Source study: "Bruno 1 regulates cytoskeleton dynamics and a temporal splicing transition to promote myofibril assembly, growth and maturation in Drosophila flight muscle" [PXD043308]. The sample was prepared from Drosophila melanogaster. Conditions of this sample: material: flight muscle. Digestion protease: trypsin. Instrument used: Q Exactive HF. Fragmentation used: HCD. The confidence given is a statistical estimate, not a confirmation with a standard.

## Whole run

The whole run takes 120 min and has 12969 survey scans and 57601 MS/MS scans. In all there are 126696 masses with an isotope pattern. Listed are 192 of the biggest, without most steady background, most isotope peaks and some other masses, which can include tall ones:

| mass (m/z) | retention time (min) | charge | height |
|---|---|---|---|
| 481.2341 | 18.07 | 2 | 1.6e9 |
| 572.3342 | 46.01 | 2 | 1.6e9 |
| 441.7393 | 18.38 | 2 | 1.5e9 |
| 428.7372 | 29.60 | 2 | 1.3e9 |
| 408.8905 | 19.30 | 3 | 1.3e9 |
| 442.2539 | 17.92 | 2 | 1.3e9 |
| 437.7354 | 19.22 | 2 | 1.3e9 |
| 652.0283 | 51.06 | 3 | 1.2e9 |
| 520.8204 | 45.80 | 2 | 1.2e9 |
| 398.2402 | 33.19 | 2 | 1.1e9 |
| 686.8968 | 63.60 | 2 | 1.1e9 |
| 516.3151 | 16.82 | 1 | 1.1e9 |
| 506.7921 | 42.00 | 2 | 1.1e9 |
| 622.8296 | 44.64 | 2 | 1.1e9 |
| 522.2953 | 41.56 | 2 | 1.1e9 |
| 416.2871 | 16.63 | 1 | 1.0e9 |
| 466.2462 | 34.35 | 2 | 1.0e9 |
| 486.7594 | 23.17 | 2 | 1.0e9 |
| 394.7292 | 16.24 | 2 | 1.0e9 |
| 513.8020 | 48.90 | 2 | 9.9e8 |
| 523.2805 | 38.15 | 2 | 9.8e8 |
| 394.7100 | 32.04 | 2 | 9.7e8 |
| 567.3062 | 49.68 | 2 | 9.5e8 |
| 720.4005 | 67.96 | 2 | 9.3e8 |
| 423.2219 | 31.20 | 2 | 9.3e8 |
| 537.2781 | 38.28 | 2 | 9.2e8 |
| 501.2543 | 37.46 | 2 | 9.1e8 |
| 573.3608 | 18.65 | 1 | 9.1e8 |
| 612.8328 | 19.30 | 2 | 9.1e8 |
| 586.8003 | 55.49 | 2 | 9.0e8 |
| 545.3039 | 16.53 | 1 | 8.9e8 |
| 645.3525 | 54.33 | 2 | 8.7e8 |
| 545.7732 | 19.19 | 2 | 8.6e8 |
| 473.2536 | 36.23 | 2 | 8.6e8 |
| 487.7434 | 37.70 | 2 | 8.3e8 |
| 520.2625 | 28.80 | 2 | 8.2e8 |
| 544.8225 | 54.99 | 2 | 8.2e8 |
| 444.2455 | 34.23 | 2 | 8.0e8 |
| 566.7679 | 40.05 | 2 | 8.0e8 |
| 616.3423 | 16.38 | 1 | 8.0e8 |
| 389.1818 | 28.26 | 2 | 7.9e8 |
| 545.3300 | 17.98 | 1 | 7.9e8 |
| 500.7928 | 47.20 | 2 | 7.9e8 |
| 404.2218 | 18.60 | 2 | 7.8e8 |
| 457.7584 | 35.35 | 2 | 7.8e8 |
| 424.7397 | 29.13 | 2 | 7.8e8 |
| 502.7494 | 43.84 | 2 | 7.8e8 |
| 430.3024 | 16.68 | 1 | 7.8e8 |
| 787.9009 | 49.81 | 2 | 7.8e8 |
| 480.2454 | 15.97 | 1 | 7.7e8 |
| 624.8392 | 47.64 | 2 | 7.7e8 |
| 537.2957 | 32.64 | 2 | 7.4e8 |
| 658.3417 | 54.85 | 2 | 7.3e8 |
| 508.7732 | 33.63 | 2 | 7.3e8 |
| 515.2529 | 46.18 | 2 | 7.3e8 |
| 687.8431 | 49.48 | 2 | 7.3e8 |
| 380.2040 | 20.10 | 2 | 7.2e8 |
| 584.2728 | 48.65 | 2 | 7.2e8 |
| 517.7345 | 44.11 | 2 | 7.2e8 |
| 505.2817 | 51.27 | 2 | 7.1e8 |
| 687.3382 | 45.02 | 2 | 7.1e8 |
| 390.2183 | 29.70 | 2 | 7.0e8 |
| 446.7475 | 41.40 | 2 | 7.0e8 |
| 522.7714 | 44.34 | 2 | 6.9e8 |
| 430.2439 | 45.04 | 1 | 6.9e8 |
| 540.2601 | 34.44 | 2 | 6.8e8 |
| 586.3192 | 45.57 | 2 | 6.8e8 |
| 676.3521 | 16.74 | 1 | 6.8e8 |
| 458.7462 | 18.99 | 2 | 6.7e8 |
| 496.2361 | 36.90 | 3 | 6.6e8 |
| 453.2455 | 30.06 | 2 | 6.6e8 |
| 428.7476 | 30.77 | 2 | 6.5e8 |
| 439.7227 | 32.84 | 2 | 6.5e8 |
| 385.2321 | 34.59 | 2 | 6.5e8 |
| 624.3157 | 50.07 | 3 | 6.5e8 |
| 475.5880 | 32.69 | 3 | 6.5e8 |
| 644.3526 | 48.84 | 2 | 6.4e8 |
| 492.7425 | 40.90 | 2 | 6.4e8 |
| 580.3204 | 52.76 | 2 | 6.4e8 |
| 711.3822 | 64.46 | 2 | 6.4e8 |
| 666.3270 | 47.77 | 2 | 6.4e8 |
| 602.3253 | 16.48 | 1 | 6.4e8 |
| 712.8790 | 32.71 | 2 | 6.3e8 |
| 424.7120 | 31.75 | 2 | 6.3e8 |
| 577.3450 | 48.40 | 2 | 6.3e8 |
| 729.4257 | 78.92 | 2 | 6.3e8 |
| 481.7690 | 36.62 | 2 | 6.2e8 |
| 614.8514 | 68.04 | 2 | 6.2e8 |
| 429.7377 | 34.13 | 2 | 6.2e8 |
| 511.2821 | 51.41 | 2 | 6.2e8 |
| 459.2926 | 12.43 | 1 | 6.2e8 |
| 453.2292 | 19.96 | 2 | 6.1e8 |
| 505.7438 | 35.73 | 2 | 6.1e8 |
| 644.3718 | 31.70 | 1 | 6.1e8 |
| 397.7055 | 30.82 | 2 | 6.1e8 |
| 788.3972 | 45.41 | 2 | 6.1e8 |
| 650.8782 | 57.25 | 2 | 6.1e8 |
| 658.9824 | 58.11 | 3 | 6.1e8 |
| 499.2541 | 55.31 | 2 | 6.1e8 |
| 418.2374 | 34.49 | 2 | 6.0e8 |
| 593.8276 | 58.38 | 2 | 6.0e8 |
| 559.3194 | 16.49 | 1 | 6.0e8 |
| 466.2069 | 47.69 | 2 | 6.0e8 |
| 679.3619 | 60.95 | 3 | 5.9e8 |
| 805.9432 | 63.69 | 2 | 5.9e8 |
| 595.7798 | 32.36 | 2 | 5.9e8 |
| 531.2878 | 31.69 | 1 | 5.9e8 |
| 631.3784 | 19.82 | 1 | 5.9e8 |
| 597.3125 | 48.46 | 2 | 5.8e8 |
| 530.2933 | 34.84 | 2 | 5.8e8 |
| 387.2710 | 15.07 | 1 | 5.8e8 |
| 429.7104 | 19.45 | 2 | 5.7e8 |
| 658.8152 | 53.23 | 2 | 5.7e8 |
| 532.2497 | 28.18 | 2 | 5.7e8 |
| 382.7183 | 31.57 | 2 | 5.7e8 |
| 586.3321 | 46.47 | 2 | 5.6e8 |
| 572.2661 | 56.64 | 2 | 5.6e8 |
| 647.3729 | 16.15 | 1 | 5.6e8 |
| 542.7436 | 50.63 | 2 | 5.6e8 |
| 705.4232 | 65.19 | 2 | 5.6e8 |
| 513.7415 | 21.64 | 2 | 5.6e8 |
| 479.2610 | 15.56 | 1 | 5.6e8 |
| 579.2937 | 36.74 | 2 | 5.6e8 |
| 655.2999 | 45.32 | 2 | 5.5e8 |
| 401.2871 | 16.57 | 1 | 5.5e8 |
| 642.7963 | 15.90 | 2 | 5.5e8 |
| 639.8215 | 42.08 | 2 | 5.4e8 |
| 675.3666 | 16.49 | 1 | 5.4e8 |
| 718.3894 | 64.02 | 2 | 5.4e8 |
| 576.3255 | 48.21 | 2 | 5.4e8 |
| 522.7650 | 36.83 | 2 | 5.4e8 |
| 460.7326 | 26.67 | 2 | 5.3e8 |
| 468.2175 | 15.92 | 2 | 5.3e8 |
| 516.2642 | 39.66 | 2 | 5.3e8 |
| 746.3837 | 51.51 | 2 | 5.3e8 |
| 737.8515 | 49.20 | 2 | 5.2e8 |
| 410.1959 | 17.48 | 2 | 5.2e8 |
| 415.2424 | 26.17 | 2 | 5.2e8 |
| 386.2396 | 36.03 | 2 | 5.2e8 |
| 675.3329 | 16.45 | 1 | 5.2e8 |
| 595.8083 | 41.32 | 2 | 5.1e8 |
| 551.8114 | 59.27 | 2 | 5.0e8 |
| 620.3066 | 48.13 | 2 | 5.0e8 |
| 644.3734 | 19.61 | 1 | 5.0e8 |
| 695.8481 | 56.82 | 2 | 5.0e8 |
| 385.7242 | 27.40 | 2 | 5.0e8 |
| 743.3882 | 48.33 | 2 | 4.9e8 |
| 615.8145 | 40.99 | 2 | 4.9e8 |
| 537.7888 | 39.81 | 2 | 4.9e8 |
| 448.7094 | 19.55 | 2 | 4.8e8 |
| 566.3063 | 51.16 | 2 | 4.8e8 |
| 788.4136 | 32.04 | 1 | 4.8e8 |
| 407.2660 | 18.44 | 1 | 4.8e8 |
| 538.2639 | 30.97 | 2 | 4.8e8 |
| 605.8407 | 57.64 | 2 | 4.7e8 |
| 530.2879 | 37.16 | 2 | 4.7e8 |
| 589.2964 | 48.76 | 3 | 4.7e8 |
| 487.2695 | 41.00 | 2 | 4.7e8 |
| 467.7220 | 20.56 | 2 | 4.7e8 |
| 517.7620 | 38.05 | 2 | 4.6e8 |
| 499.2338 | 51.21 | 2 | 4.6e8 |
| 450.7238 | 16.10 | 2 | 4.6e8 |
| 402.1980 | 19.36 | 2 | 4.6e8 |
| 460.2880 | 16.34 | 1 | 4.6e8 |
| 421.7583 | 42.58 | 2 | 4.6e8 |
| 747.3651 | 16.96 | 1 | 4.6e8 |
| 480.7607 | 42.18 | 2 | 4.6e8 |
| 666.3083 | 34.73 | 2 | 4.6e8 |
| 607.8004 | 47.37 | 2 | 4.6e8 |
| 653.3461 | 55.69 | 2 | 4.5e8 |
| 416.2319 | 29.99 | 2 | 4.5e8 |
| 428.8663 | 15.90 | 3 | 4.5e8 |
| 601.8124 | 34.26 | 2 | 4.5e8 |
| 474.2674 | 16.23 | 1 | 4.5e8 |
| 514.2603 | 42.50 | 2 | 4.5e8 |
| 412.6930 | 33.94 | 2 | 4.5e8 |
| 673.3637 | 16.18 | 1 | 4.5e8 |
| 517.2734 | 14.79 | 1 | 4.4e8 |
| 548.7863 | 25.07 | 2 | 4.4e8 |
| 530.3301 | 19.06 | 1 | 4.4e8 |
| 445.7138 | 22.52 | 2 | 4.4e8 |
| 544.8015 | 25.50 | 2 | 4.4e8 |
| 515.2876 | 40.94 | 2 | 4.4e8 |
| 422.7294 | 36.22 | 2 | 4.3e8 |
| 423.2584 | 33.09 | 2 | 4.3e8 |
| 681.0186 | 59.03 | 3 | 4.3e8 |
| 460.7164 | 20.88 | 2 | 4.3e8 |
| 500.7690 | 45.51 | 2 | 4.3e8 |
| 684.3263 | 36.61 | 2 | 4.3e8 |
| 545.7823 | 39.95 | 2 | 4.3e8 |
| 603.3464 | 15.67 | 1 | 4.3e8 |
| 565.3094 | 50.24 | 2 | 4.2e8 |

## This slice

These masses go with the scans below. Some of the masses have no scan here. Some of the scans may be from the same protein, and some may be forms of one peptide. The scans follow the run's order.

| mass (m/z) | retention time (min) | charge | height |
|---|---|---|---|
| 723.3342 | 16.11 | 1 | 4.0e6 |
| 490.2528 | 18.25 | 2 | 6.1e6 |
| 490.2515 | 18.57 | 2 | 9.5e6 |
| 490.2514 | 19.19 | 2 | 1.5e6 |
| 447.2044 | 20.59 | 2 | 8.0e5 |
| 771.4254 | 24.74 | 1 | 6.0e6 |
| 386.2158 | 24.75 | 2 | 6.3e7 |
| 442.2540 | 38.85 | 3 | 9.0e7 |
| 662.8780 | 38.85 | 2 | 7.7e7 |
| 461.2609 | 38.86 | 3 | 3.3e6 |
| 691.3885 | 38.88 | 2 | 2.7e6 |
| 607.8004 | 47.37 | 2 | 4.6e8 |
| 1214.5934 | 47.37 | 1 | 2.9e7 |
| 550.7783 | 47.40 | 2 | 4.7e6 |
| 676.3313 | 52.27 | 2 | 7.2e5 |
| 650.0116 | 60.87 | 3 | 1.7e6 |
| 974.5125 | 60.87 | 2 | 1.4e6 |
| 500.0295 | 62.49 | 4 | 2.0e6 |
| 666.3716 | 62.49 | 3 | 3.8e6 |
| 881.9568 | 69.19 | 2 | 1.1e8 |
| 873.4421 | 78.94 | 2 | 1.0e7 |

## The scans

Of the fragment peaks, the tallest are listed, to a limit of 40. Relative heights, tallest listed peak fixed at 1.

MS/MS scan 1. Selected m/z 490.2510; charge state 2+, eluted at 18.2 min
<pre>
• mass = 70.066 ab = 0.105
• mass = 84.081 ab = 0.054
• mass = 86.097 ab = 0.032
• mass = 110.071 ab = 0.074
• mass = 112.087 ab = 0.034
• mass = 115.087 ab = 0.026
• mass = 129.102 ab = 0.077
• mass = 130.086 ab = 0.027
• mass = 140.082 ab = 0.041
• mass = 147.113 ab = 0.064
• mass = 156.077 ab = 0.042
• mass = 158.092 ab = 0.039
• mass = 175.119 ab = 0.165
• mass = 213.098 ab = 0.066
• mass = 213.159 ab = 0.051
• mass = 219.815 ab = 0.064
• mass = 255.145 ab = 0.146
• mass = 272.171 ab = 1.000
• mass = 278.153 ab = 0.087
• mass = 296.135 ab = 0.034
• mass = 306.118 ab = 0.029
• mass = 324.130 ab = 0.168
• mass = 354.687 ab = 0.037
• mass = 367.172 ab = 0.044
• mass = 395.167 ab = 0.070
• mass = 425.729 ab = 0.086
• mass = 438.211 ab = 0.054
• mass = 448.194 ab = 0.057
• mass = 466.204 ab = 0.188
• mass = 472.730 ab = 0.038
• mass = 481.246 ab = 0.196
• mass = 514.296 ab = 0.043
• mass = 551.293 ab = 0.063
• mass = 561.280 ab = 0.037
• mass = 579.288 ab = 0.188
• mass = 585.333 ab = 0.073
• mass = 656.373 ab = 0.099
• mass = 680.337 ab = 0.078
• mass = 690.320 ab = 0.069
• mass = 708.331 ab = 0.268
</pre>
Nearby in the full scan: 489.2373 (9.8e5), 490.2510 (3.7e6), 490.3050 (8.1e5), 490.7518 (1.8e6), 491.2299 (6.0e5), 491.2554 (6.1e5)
Peak labels: {"immonium P": 70.066, "immonium L/I": 86.097, "immonium H": 110.071, "immonium R-17": 112.087, "y1-17": 158.092, "y1": 175.119, "y2-17": 255.145, "y2": 272.171, "a2": 296.135, "b2-18": 306.118, "b2": 324.130, "a3": 367.172, "b3": 395.167, "y7^2": 425.729, "a4": 438.211, "b4-18": 448.194, "b4": 466.204, "precursor-18^2": 481.246, "y4": 514.296, "a5": 551.293, "b5-18": 561.280, "b5": 579.288, "y5": 585.333, "y6": 656.373, "a6": 680.337, "b6-18": 690.320, "b6": 708.331}
Peptide matches:
  EH(cam)AALEPR - medium
Source protein: Aconitate hydratase, mitochondrial (mAcon1, Q9VIE8), if the peptide is right

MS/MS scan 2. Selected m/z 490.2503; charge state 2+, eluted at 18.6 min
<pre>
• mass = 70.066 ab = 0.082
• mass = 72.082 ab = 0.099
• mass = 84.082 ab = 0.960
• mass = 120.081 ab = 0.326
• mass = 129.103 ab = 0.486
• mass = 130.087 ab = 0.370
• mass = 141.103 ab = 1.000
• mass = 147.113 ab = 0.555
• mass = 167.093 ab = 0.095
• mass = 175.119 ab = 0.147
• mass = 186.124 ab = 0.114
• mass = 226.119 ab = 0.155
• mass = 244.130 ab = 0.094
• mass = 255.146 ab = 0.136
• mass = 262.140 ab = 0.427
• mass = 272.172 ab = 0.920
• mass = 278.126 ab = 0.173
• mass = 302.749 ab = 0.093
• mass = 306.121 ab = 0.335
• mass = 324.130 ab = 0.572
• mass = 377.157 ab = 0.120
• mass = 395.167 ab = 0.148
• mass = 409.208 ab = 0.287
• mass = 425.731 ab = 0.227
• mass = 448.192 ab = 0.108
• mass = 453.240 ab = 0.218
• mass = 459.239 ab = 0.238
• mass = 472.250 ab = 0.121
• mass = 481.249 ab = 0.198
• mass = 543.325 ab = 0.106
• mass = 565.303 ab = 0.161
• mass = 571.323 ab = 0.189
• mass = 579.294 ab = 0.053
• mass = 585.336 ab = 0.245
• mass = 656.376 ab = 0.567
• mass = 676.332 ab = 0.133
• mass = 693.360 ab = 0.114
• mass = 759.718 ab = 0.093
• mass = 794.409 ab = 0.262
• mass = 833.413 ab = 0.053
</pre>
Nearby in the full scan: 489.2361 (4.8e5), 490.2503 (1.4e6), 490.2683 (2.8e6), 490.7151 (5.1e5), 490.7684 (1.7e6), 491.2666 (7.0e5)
Peak labels: {"immonium P": 70.066, "y1": 175.119, "y2-17": 255.146, "y2": 272.172, "b2-18": 306.121, "b2": 324.130, "b3-18": 377.157, "b3": 395.167, "y7^2": 425.731, "b4-18": 448.192, "precursor-18^2": 481.249, "b5": 579.294, "y5": 585.336, "y6": 656.376}
Peptide matches:
  EH(cam)AALEPR - medium
Source protein: Aconitate hydratase, mitochondrial (mAcon1, Q9VIE8), if the peptide is right

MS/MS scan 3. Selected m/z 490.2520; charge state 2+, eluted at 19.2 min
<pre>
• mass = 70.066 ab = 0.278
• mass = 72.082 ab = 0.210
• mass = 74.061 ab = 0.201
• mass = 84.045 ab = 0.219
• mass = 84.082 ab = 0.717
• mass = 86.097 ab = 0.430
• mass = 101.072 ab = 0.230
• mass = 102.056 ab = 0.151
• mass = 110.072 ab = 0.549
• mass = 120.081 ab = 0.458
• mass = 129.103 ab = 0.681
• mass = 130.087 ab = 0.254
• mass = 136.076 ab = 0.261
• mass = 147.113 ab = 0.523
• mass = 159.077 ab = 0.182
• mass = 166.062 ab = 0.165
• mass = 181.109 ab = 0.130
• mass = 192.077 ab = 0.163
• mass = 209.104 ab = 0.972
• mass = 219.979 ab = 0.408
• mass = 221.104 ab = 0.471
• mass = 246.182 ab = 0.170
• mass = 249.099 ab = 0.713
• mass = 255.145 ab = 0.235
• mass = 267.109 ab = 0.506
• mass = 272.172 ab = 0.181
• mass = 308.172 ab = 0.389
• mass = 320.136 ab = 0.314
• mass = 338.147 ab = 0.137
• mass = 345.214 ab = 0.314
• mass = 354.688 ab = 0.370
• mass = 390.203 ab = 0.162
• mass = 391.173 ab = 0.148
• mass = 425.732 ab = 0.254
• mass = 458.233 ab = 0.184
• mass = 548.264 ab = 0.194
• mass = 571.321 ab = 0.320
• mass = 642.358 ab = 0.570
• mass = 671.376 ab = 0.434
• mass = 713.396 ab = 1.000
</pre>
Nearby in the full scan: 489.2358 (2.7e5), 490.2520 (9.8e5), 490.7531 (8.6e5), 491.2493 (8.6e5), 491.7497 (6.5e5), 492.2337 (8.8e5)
Peak labels: {"immonium P": 70.066, "immonium E-18": 84.045, "immonium L/I": 86.097, "a1": 102.056, "immonium H": 110.072, "internal HA-28": 181.109, "internal HA": 209.104, "b2-18": 249.099, "y2-17": 255.145, "b2": 267.109, "y2": 272.172, "b3-18": 320.136, "b3": 338.147, "b4-18": 391.173, "y7^2": 425.732, "y3": 458.233, "y4": 571.321, "y5": 642.358, "y6": 713.396}
Peptide matches:
  EHAALE(cam)PR - fairly high
Source protein: Aconitate hydratase, mitochondrial (mAcon1, Q9VIE8)

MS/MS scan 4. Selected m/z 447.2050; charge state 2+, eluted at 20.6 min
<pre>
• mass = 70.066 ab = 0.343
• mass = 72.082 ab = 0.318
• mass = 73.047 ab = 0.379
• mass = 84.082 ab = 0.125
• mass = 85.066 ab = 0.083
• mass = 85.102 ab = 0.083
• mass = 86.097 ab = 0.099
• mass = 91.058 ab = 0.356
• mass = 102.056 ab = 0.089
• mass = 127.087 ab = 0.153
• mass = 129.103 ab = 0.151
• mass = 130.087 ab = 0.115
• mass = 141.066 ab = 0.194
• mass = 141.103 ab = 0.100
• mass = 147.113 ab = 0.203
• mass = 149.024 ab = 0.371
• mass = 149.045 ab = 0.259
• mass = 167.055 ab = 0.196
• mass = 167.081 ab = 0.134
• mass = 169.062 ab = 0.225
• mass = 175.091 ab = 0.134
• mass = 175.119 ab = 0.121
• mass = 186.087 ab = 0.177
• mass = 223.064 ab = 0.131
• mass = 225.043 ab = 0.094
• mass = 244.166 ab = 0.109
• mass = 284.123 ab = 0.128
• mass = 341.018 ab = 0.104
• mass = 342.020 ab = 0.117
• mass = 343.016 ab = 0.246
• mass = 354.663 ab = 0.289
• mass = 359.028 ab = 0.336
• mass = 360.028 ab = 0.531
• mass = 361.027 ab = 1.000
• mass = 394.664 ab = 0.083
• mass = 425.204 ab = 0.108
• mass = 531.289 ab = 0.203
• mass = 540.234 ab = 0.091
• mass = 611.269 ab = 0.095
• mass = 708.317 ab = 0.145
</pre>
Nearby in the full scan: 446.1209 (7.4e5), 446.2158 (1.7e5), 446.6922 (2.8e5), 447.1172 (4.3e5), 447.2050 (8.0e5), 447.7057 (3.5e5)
Peak labels: {"immonium P": 70.066, "immonium K-17": 84.082, "y1-18": 129.103, "y1-17": 130.087, "y1": 147.113, "b2-17": 169.062, "b2": 186.087, "internal PAD": 284.123, "y6^2": 354.663, "y3": 425.204, "y4": 540.234, "y5": 611.269, "y6": 708.317}
Peptide matches:
  ANPADYDK - high
Source protein: Aconitate hydratase, mitochondrial (mAcon1, Q9VIE8)

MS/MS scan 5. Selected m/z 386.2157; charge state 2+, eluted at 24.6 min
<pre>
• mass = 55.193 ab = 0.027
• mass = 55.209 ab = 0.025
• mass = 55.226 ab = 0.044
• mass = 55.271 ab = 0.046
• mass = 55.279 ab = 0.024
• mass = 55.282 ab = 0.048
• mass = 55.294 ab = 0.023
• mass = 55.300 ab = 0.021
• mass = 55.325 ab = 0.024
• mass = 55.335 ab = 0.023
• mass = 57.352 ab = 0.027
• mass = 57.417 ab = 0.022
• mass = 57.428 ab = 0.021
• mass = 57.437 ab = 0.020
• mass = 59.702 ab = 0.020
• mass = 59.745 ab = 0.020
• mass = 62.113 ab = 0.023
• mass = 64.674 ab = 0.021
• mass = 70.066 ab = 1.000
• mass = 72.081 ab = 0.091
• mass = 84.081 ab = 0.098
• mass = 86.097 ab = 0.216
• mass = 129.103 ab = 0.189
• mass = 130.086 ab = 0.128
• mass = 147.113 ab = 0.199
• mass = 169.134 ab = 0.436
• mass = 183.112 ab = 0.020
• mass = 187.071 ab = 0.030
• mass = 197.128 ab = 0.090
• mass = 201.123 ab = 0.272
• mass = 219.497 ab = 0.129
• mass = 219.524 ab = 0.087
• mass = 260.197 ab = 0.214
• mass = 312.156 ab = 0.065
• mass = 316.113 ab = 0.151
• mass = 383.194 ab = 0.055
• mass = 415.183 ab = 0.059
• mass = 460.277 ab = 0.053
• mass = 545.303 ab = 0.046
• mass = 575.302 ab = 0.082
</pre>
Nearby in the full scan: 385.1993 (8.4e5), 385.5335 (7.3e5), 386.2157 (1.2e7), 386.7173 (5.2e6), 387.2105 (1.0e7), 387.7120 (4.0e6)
Peak labels: {"immonium P": 70.066, "immonium V": 72.081, "immonium K-17": 84.081, "immonium L/I": 86.097, "y1-18": 129.103, "y1-17": 130.086, "y1": 147.113, "a2": 169.134, "internal DA": 187.071, "b2": 197.128, "y2": 260.197, "b3": 312.156, "internal DAE": 316.113, "b4": 383.194, "internal VDAE": 415.183, "y4": 460.277, "y5": 575.302}
Peptide matches:
  PVDAEIK - fairly high
Source protein: Aconitate hydratase, mitochondrial (mAcon1, Q9VIE8)

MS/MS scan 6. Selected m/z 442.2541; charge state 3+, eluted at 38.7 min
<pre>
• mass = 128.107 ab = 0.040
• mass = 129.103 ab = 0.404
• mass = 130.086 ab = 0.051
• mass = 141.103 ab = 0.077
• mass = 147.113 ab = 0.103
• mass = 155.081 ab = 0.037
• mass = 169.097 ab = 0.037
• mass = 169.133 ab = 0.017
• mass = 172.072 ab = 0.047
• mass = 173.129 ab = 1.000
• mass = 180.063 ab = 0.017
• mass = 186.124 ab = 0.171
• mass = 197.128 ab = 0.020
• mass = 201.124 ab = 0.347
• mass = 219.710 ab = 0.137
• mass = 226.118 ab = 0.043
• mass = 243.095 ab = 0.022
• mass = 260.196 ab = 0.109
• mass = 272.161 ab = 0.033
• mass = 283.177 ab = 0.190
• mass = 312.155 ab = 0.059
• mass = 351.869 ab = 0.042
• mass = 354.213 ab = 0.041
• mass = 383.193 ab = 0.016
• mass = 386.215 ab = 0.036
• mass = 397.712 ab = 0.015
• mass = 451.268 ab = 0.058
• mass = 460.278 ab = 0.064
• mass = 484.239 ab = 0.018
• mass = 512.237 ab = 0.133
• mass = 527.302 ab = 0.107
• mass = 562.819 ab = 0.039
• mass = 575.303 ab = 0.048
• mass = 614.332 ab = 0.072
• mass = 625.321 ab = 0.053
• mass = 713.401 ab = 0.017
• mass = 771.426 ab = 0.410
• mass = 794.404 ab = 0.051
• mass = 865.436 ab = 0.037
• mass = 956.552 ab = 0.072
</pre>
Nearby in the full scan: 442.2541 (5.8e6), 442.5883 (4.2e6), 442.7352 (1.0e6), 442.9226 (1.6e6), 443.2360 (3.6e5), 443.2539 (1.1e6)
Relative to scan 5, the neutral mass is about 553.32 Da heavier. Shared peaks include that scan's y1, y2, y4 and y5.
Peak labels: {"y1-18": 129.103, "y1-17": 130.086, "internal AP-28": 141.103, "y1": 147.113, "internal PG": 155.081, "internal AP": 169.097, "internal PV-28": 169.133, "a2": 173.129, "internal GK": 186.124, "internal PV": 197.128, "b2": 201.124, "internal APG": 226.118, "y2": 260.196, "b3": 272.161, "internal PGK": 283.177, "internal PVD": 312.155, "y10^3": 351.869, "internal APGK": 354.213, "internal PVDA": 383.193, "y7^2": 386.215, "y4": 460.278, "internal PVDAE": 512.237, "y10^2": 527.302, "y11^2": 562.819, "y5": 575.303, "internal PVDAEI": 625.321, "y7": 771.426, "y9": 956.552}
Peptide matches:
  SLAPGKPVDAEIK - high
Source protein: Aconitate hydratase, mitochondrial (mAcon1, Q9VIE8)

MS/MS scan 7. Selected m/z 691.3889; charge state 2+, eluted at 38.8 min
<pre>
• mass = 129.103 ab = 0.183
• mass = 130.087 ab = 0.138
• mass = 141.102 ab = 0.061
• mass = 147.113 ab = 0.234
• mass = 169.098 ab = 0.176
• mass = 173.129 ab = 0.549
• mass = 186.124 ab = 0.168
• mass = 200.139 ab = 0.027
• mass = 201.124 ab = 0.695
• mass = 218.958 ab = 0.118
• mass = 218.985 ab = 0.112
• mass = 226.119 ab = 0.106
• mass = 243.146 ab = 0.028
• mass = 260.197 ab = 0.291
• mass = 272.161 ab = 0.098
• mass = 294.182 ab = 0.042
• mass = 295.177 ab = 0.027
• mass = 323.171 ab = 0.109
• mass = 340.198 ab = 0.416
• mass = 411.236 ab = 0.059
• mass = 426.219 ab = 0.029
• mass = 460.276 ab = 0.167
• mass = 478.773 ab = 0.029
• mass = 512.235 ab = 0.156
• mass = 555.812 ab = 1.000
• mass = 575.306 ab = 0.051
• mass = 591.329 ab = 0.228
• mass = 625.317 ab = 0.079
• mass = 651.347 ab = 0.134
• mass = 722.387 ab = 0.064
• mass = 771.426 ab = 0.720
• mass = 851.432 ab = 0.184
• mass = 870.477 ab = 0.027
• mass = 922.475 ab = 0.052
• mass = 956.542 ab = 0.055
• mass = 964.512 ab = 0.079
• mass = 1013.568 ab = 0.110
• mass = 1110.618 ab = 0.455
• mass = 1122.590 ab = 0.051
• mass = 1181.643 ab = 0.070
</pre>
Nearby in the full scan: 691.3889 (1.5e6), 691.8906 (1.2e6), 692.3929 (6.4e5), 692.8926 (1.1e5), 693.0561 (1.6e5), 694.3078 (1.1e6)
Compared with scan 6, the neutral mass is about 57.02 Da heavier. The peaks in common include scan 6's b2, b3, y1, y2, y4, y5 and y7. Moved by the same mass, divided by the ion's charge: that scan's y9 to 1013.568, y10^2 to 555.812, y11^2 to 591.329.
Peak labels: {"y1-18": 129.103, "y1-17": 130.087, "internal AP-28": 141.102, "y1": 147.113, "internal AP": 169.098, "a2": 173.129, "b2": 201.124, "internal APG": 226.119, "internal GK(cam)": 243.146, "y2": 260.197, "b3": 272.161, "internal PGK(cam)": 340.198, "internal APGK(cam)": 411.236, "y4": 460.276, "y8^2": 478.773, "internal PVDAE": 512.235, "y10^2": 555.812, "y5": 575.306, "y11^2": 591.329, "internal PVDAEI": 625.317, "internal PGK(cam)PVD": 651.347, "y7": 771.426, "y8": 956.542, "y9": 1013.568, "y10": 1110.618, "b11": 1122.590, "y11": 1181.643}
Peptide matches:
  SLAPGK(cam)PVDAEIK - fairly high
Source protein: Aconitate hydratase, mitochondrial (mAcon1, Q9VIE8)

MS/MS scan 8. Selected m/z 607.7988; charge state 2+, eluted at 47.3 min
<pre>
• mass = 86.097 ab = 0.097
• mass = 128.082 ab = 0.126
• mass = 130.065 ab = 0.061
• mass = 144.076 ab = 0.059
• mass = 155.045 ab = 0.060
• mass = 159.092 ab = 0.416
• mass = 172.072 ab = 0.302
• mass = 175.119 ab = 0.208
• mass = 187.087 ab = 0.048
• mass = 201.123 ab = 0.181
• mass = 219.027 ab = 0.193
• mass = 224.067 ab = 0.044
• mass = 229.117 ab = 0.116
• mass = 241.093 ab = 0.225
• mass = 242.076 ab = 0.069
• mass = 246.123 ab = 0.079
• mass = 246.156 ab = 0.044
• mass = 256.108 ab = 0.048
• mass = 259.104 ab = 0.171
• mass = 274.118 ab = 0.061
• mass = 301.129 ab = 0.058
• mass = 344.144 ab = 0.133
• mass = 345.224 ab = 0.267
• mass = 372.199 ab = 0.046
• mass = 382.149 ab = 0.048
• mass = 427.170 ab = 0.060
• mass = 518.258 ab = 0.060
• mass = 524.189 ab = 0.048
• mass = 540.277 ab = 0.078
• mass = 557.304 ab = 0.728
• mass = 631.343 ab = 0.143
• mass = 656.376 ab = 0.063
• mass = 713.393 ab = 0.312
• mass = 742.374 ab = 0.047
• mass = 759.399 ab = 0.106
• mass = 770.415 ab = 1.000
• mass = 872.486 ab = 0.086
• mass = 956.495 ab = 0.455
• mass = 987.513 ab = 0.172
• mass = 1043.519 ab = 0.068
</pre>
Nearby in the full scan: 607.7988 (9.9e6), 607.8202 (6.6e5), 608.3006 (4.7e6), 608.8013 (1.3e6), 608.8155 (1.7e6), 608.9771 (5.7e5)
Peak labels: {"a2": 144.076, "b2-17": 155.045, "immonium W": 159.092, "b2": 172.072, "y1": 175.119, "b3-18": 241.093, "b3-17": 242.076, "internal SW-28": 246.123, "y2": 246.156, "internal SW-18": 256.108, "b3": 259.104, "internal SW": 274.118, "internal WGG": 301.129, "y3": 345.224, "b4-18": 427.170, "y5-17": 540.277, "y5": 557.304, "y6": 656.376, "y7": 713.393, "y8": 770.415, "y9": 956.495, "y10": 1043.519}
Peptide matches:
  NGSWGGVPDVAR - high
Source protein: Aconitate hydratase, mitochondrial (mAcon1, Q9VIE8)

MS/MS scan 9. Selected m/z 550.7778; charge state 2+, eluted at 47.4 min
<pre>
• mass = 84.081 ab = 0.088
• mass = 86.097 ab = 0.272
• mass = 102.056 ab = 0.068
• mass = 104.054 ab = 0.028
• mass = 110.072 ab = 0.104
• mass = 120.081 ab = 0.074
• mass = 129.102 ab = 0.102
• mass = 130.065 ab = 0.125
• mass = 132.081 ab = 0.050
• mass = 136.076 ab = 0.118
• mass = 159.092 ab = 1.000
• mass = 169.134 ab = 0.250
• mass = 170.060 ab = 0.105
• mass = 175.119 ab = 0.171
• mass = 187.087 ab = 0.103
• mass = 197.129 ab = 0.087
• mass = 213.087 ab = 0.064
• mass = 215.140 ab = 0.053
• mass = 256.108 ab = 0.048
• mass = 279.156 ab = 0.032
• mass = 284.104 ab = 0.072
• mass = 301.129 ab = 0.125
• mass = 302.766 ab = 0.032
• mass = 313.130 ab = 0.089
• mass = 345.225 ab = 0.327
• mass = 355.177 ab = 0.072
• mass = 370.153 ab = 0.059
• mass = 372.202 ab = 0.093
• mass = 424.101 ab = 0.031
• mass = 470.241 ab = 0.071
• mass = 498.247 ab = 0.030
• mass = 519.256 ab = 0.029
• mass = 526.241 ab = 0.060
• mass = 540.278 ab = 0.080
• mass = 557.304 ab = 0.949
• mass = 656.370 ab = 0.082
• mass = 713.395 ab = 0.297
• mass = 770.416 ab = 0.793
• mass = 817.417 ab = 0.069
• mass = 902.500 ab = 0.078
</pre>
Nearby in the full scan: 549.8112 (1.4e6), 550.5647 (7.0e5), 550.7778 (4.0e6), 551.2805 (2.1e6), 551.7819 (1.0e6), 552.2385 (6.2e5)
Relative to scan 8, this peptide measures about 114.04 Da lighter. Recurring here: scan 8's y1, y3, y5, y6, y7 and y8.
Peak labels: {"immonium W": 159.092, "internal VP-28": 169.134, "y1": 175.119, "internal VP": 197.129, "internal PD": 213.087, "y5^2": 279.156, "internal WGG": 301.129, "b3-18": 313.130, "y3": 345.225, "b4-18": 370.153, "y9-17^2": 470.241, "b6-18": 526.241, "y5-17": 540.278, "y5": 557.304, "y6": 656.370, "y7": 713.395, "y8": 770.416}
Peptide matches:
  GSWGGVPDVAR - high
Source protein: Aconitate hydratase, mitochondrial (mAcon1, Q9VIE8)

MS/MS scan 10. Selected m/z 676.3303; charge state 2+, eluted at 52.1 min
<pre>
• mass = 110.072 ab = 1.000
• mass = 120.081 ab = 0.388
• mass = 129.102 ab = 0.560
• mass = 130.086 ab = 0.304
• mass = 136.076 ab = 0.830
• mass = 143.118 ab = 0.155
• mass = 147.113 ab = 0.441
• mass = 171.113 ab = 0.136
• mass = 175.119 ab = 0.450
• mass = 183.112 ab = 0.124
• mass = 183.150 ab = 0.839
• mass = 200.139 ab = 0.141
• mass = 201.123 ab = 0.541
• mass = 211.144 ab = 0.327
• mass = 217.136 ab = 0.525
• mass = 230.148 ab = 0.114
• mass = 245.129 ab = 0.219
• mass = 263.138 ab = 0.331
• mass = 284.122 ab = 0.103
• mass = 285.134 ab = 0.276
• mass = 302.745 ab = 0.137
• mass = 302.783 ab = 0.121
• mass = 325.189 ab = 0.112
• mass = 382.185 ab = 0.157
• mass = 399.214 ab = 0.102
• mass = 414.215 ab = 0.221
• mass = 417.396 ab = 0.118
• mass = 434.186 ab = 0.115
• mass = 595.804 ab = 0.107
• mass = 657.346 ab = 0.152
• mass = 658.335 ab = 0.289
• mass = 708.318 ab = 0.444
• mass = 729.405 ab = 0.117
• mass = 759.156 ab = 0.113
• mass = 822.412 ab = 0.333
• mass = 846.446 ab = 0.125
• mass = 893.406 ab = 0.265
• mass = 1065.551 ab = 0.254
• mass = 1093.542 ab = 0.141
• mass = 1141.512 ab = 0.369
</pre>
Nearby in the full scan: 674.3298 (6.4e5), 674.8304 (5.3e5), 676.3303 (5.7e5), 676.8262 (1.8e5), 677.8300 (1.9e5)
Peak labels: {"immonium F": 120.081, "y1-18": 129.102, "y1-17": 130.086, "immonium Y": 136.076, "y1": 147.113, "a2": 183.150, "b2": 211.144, "internal PAD": 284.122, "y6": 708.318, "y8": 893.406, "y10": 1141.512}
Peptide matches:
  PLTFANPADYDK - medium
Source protein: Aconitate hydratase, mitochondrial (mAcon1, Q9VIE8), if the peptide is right

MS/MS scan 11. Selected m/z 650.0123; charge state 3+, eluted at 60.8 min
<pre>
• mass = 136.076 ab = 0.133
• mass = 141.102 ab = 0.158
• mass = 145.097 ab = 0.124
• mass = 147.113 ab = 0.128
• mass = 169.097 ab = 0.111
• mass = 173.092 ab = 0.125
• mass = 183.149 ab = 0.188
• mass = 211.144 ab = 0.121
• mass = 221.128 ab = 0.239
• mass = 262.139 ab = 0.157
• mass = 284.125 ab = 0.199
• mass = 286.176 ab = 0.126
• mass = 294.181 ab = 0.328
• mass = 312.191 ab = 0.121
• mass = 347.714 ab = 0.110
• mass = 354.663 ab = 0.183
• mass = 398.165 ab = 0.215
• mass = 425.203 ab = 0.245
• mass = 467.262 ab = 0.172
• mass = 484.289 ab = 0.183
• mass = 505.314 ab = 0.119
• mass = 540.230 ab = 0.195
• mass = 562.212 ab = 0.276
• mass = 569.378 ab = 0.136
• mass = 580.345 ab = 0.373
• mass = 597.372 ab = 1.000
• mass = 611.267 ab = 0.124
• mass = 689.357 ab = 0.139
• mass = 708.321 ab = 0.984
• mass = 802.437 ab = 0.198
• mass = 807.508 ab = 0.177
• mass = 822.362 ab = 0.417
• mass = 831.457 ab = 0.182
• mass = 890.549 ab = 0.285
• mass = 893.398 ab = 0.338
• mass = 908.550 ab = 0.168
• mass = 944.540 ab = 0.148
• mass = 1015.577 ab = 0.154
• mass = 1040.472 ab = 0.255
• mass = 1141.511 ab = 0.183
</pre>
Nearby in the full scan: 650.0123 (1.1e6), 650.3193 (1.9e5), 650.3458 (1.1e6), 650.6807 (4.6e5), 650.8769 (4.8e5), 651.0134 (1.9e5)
Peak labels: {"immonium Y": 136.076, "internal PA-28": 141.102, "y1": 147.113, "internal PA": 169.097, "internal LP-28": 183.149, "internal LP": 211.144, "y2": 262.139, "internal PAD": 284.125, "internal PLT-18": 294.181, "internal PLT": 312.191, "b6^2": 347.714, "y6^2": 354.663, "internal NPAD": 398.165, "y3": 425.203, "b4-17": 467.262, "b4": 484.289, "y4": 540.230, "internal PADYD": 562.212, "a5": 569.378, "b5-17": 580.345, "b5": 597.372, "y5": 611.267, "y6": 708.321, "b7": 807.508, "y7": 822.362, "b8-18": 890.549, "y8": 893.398, "b8": 908.550, "y9": 1040.472, "y10": 1141.511}
Peptide matches:
  (cam)-KQGLLPLTFANPADYDK - low
  K(cam)QGLLPLTFANPADYDK - very low
Source protein: Aconitate hydratase, mitochondrial (mAcon1, Q9VIE8), if the peptide is right

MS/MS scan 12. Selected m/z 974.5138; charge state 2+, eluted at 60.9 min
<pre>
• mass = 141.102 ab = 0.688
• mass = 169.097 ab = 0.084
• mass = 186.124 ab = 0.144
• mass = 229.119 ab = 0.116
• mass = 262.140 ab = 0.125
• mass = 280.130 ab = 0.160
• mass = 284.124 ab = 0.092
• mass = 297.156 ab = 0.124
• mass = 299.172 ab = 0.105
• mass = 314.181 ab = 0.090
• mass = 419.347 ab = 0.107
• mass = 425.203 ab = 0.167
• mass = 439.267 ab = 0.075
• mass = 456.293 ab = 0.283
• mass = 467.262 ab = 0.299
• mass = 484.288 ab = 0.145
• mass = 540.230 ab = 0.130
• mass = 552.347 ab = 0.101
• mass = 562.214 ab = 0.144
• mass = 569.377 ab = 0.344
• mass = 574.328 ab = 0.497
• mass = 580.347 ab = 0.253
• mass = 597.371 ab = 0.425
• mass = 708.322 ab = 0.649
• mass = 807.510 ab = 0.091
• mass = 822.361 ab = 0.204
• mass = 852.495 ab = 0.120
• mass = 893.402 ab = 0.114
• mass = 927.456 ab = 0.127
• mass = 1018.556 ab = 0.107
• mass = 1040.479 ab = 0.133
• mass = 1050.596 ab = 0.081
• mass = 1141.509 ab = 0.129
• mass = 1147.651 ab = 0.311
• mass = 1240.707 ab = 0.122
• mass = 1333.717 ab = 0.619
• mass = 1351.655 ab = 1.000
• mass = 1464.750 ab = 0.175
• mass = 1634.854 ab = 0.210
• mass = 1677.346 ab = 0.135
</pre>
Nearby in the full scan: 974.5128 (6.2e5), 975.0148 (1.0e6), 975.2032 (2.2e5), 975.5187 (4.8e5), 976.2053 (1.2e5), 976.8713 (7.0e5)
Peak labels: {"internal PA-28": 141.102, "internal PA": 169.097, "y2": 262.140, "internal PAD": 284.124, "b2-17": 297.156, "internal QGL": 299.172, "b2": 314.181, "y3": 425.203, "a4": 456.293, "b4-17": 467.262, "b4": 484.288, "y4": 540.230, "internal PADYD": 562.214, "a5": 569.377, "b5-17": 580.347, "b5": 597.371, "y6": 708.322, "b7": 807.510, "y7": 822.361, "y8": 893.402, "y9": 1040.479, "y10": 1141.509, "b11": 1240.707, "y12": 1351.655, "y13": 1464.750, "y15": 1634.854}
Peptide matches:
  K(cam)QGLLPLTFANPADYDK - low
  (cam)-KQGLLPLTFANPADYDK - low
Source protein: Aconitate hydratase, mitochondrial (mAcon1, Q9VIE8)

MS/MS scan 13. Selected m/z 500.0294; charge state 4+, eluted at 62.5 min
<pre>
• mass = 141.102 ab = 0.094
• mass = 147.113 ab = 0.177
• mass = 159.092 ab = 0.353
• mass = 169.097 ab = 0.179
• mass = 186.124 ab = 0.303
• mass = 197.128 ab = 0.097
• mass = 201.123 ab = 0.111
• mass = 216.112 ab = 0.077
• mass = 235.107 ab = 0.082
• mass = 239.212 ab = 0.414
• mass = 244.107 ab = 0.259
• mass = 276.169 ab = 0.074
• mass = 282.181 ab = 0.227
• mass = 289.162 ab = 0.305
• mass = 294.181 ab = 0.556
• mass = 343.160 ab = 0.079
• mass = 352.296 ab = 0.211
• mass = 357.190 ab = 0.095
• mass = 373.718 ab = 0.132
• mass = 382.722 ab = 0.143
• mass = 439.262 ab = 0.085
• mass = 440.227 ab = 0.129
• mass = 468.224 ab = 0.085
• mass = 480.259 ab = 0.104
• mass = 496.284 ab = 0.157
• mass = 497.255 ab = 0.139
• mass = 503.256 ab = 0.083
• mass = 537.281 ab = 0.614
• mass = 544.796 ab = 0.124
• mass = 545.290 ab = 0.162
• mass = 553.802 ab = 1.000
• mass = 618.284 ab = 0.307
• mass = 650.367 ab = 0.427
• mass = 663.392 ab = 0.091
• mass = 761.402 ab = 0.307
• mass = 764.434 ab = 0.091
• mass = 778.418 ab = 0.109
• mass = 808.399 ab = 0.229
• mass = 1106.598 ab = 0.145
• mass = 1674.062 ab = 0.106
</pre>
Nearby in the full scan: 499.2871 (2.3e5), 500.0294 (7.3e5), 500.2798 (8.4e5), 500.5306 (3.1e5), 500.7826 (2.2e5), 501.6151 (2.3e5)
Peak labels: {"b2-18^2": 141.102, "y1": 147.113, "immonium W": 159.092, "internal GW-28": 216.112, "internal GW": 244.107, "y2-18": 276.169, "b2-17": 282.181, "y2": 294.181, "internal LND": 343.160, "internal IGW": 357.190, "b6-18^2": 373.718, "b6^2": 382.722, "b7^2": 439.262, "y3": 480.259, "b8^2": 496.284, "y4": 537.281, "b9-18^2": 544.796, "b9-17^2": 545.290, "b9^2": 553.802, "y5": 650.367, "b5": 663.392, "y6-17": 761.402, "b6": 764.434, "y6": 778.418, "b9": 1106.598}
Peptide matches:
  IK(cam)LNHTLNDLQIGWFK - low
  (cam)-IKLNHTLNDLQIGWFK - very low
Source protein: Aconitate hydratase, mitochondrial (mAcon1, Q9VIE8), if the peptide is right

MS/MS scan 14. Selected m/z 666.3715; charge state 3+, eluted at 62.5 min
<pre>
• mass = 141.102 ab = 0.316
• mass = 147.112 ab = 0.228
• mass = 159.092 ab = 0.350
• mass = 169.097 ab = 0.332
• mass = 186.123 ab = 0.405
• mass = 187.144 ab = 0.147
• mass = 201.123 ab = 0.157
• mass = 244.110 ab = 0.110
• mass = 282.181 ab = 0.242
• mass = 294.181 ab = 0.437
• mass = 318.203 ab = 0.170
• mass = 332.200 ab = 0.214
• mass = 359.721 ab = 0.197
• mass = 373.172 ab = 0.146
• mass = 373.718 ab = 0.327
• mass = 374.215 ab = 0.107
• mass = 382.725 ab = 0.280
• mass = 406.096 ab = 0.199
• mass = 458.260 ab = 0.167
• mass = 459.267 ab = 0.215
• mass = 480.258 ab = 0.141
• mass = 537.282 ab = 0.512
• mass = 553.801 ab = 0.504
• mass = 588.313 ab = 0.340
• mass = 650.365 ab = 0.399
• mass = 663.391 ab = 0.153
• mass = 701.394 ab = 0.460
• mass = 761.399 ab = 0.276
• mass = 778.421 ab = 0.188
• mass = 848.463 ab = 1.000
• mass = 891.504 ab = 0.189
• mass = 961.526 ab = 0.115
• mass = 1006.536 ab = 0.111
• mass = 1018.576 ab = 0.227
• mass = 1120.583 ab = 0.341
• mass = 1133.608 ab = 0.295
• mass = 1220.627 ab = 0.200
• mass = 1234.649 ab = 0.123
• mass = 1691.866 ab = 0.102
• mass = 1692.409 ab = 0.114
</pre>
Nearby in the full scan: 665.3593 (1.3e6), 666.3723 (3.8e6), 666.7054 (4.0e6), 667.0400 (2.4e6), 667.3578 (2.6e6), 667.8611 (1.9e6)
Peak labels: {"b2-18^2": 141.102, "y1": 147.112, "immonium W": 159.092, "internal GW": 244.110, "b2-17": 282.181, "y2": 294.181, "b5^2": 332.200, "b6-18^2": 373.718, "b6-17^2": 374.215, "b6^2": 382.725, "y3": 480.258, "y4": 537.282, "b9^2": 553.801, "y5": 650.365, "b5": 663.391, "y6-17": 761.399, "y6": 778.421, "y7": 891.504, "y8": 1006.536, "y9": 1120.583}
Peptide matches:
  IK(cam)LNHTLNDLQIGWFK - low
  (cam)-IKLNHTLNDLQIGWFK - very low
Source protein: Aconitate hydratase, mitochondrial (mAcon1, Q9VIE8), if the peptide is right

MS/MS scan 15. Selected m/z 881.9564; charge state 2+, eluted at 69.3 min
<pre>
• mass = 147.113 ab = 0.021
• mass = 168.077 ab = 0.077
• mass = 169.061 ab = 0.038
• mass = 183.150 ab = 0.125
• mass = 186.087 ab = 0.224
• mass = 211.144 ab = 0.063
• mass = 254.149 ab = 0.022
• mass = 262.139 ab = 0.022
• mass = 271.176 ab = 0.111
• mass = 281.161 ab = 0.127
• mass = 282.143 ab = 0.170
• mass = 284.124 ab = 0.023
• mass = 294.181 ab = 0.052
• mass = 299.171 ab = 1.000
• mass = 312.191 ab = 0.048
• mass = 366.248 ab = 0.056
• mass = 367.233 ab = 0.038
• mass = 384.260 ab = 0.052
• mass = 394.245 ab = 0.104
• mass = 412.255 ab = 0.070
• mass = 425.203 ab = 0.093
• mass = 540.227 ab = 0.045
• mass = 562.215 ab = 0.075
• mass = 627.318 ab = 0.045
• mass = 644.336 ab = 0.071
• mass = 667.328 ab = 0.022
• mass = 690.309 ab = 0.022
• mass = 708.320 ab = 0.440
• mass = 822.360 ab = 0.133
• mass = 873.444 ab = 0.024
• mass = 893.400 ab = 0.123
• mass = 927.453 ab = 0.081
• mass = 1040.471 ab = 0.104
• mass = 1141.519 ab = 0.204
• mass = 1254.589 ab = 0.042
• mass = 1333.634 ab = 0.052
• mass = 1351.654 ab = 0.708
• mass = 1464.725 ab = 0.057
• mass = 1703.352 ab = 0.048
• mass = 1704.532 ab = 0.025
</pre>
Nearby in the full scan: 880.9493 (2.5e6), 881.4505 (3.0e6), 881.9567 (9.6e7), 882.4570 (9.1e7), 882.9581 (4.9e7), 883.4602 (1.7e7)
Relative to scan 4, the neutral mass is about 869.50 Da heavier. The peaks in common include scan 4's y1, y3, y4 and y6.
Peak labels: {"y1": 147.113, "b2-18": 168.077, "b2-17": 169.061, "internal LP-28": 183.150, "b2": 186.087, "internal LP": 211.144, "y2": 262.139, "a3": 271.176, "b3-18": 281.161, "b3-17": 282.143, "internal PAD": 284.124, "internal PLT-18": 294.181, "b3": 299.171, "internal PLT": 312.191, "a4": 384.260, "b4-18": 394.245, "b4": 412.255, "y3": 425.203, "y4": 540.227, "internal PADYD": 562.215, "internal PLTFAN": 644.336, "y12-18^2": 667.328, "y6-18": 690.309, "y6": 708.320, "y7": 822.360, "precursor-17^2": 873.444, "y8": 893.400, "y9": 1040.471, "y10": 1141.519, "y11": 1254.589, "y12-18": 1333.634, "y12": 1351.654, "y13": 1464.725}
Peptide matches:
  QGLLPLTFANPADYDK - high
Source protein: Aconitate hydratase, mitochondrial (mAcon1, Q9VIE8)

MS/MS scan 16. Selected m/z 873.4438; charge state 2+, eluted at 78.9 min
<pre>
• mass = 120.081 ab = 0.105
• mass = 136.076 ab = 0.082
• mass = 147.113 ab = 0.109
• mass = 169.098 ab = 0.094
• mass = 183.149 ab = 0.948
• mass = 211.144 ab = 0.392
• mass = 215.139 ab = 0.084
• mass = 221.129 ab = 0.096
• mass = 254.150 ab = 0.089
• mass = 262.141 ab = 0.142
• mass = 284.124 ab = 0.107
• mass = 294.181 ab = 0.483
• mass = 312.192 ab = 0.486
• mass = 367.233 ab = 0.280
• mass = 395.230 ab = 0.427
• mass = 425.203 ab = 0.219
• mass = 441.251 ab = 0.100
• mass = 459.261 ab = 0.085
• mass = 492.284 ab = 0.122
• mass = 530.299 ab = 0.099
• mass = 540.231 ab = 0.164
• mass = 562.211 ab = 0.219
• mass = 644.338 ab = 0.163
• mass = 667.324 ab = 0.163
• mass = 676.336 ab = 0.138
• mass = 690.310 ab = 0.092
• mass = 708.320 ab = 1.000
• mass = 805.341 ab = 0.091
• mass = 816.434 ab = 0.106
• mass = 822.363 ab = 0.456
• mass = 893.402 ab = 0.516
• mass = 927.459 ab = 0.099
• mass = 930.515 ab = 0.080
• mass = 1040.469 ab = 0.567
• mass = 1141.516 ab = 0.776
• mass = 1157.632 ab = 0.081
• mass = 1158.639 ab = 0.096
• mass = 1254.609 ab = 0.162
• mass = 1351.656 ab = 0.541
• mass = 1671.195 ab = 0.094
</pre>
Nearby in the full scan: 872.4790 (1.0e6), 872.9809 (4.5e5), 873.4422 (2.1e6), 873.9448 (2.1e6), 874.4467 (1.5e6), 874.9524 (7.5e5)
Against scan 15, this peptide measures about 17.03 Da lighter. Shared peaks include that scan's y4, y6, y7, y8, y9, y10, y11 and y12. Moved by the same mass: scan 15's b4 to 395.230.
Peak labels: {"immonium F": 120.081, "immonium Y": 136.076, "y1": 147.113, "internal PA": 169.098, "internal LP-28": 183.149, "internal LP": 211.144, "internal LT": 215.139, "a3": 254.150, "y2": 262.141, "internal PAD": 284.124, "internal PLT-18": 294.181, "internal PLT": 312.192, "a4": 367.233, "b4": 395.230, "y3": 425.203, "internal PLTF": 459.261, "b5": 492.284, "internal PLTFA": 530.299, "y4": 540.231, "internal PLTFAN": 644.338, "y12-18^2": 667.324, "y12^2": 676.336, "y6-18": 690.310, "y6": 708.320, "y7-17": 805.341, "y7": 822.363, "y8": 893.402, "y9": 1040.469, "y10": 1141.516, "y11": 1254.609, "y12": 1351.656}
Peptide matches:
  (pyro)-QGLLPLTFANPADYDK - high
Source protein: Aconitate hydratase, mitochondrial (mAcon1, Q9VIE8)

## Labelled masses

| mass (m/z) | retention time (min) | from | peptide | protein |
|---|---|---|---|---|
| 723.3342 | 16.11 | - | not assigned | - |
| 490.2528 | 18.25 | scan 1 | EH(cam)AALEPR (uncertain) | mAcon1, if the peptide is right |
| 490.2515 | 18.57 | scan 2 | EH(cam)AALEPR (uncertain) | mAcon1, if the peptide is right |
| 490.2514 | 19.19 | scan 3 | EHAALE(cam)PR | mAcon1 |
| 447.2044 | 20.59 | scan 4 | ANPADYDK | mAcon1 |
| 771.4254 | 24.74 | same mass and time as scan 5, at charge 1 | PVDAEIK | mAcon1 |
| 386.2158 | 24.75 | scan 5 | PVDAEIK | mAcon1 |
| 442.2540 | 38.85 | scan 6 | SLAPGKPVDAEIK | mAcon1 |
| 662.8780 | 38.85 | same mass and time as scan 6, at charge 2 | SLAPGKPVDAEIK | mAcon1 |
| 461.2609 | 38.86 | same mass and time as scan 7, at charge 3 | SLAPGK(cam)PVDAEIK | mAcon1 |
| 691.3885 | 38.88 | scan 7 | SLAPGK(cam)PVDAEIK | mAcon1 |
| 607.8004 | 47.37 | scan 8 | NGSWGGVPDVAR | mAcon1 |
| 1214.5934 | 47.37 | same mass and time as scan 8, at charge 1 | NGSWGGVPDVAR | mAcon1 |
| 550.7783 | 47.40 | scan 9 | GSWGGVPDVAR | mAcon1 |
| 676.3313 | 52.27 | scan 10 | PLTFANPADYDK (uncertain) | mAcon1, if the peptide is right |
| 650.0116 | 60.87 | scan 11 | (cam)-KQGLLPLTFANPADYDK (only a guess) | mAcon1, if the peptide is right |
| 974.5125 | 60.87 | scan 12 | K(cam)QGLLPLTFANPADYDK (site uncertain) | mAcon1 |
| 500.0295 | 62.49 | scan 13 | IK(cam)LNHTLNDLQIGWFK (only a guess) | mAcon1, if the peptide is right |
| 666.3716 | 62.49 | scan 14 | IK(cam)LNHTLNDLQIGWFK (uncertain) | mAcon1, if the peptide is right |
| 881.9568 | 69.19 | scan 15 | QGLLPLTFANPADYDK | mAcon1 |
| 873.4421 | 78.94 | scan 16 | (pyro)-QGLLPLTFANPADYDK | mAcon1 |

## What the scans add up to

- Scans 3, 4, 5, 6, 7, 8, 9, 12, 15 and 16: 8 peptides of Aconitate hydratase, mitochondrial (mAcon1, Q9VIE8). These scans cover residues 645-656, 680-687, 709-725 and 739-751 of its 787 residues. Scans 1, 2, 10, 11, 13 and 14 may belong here too.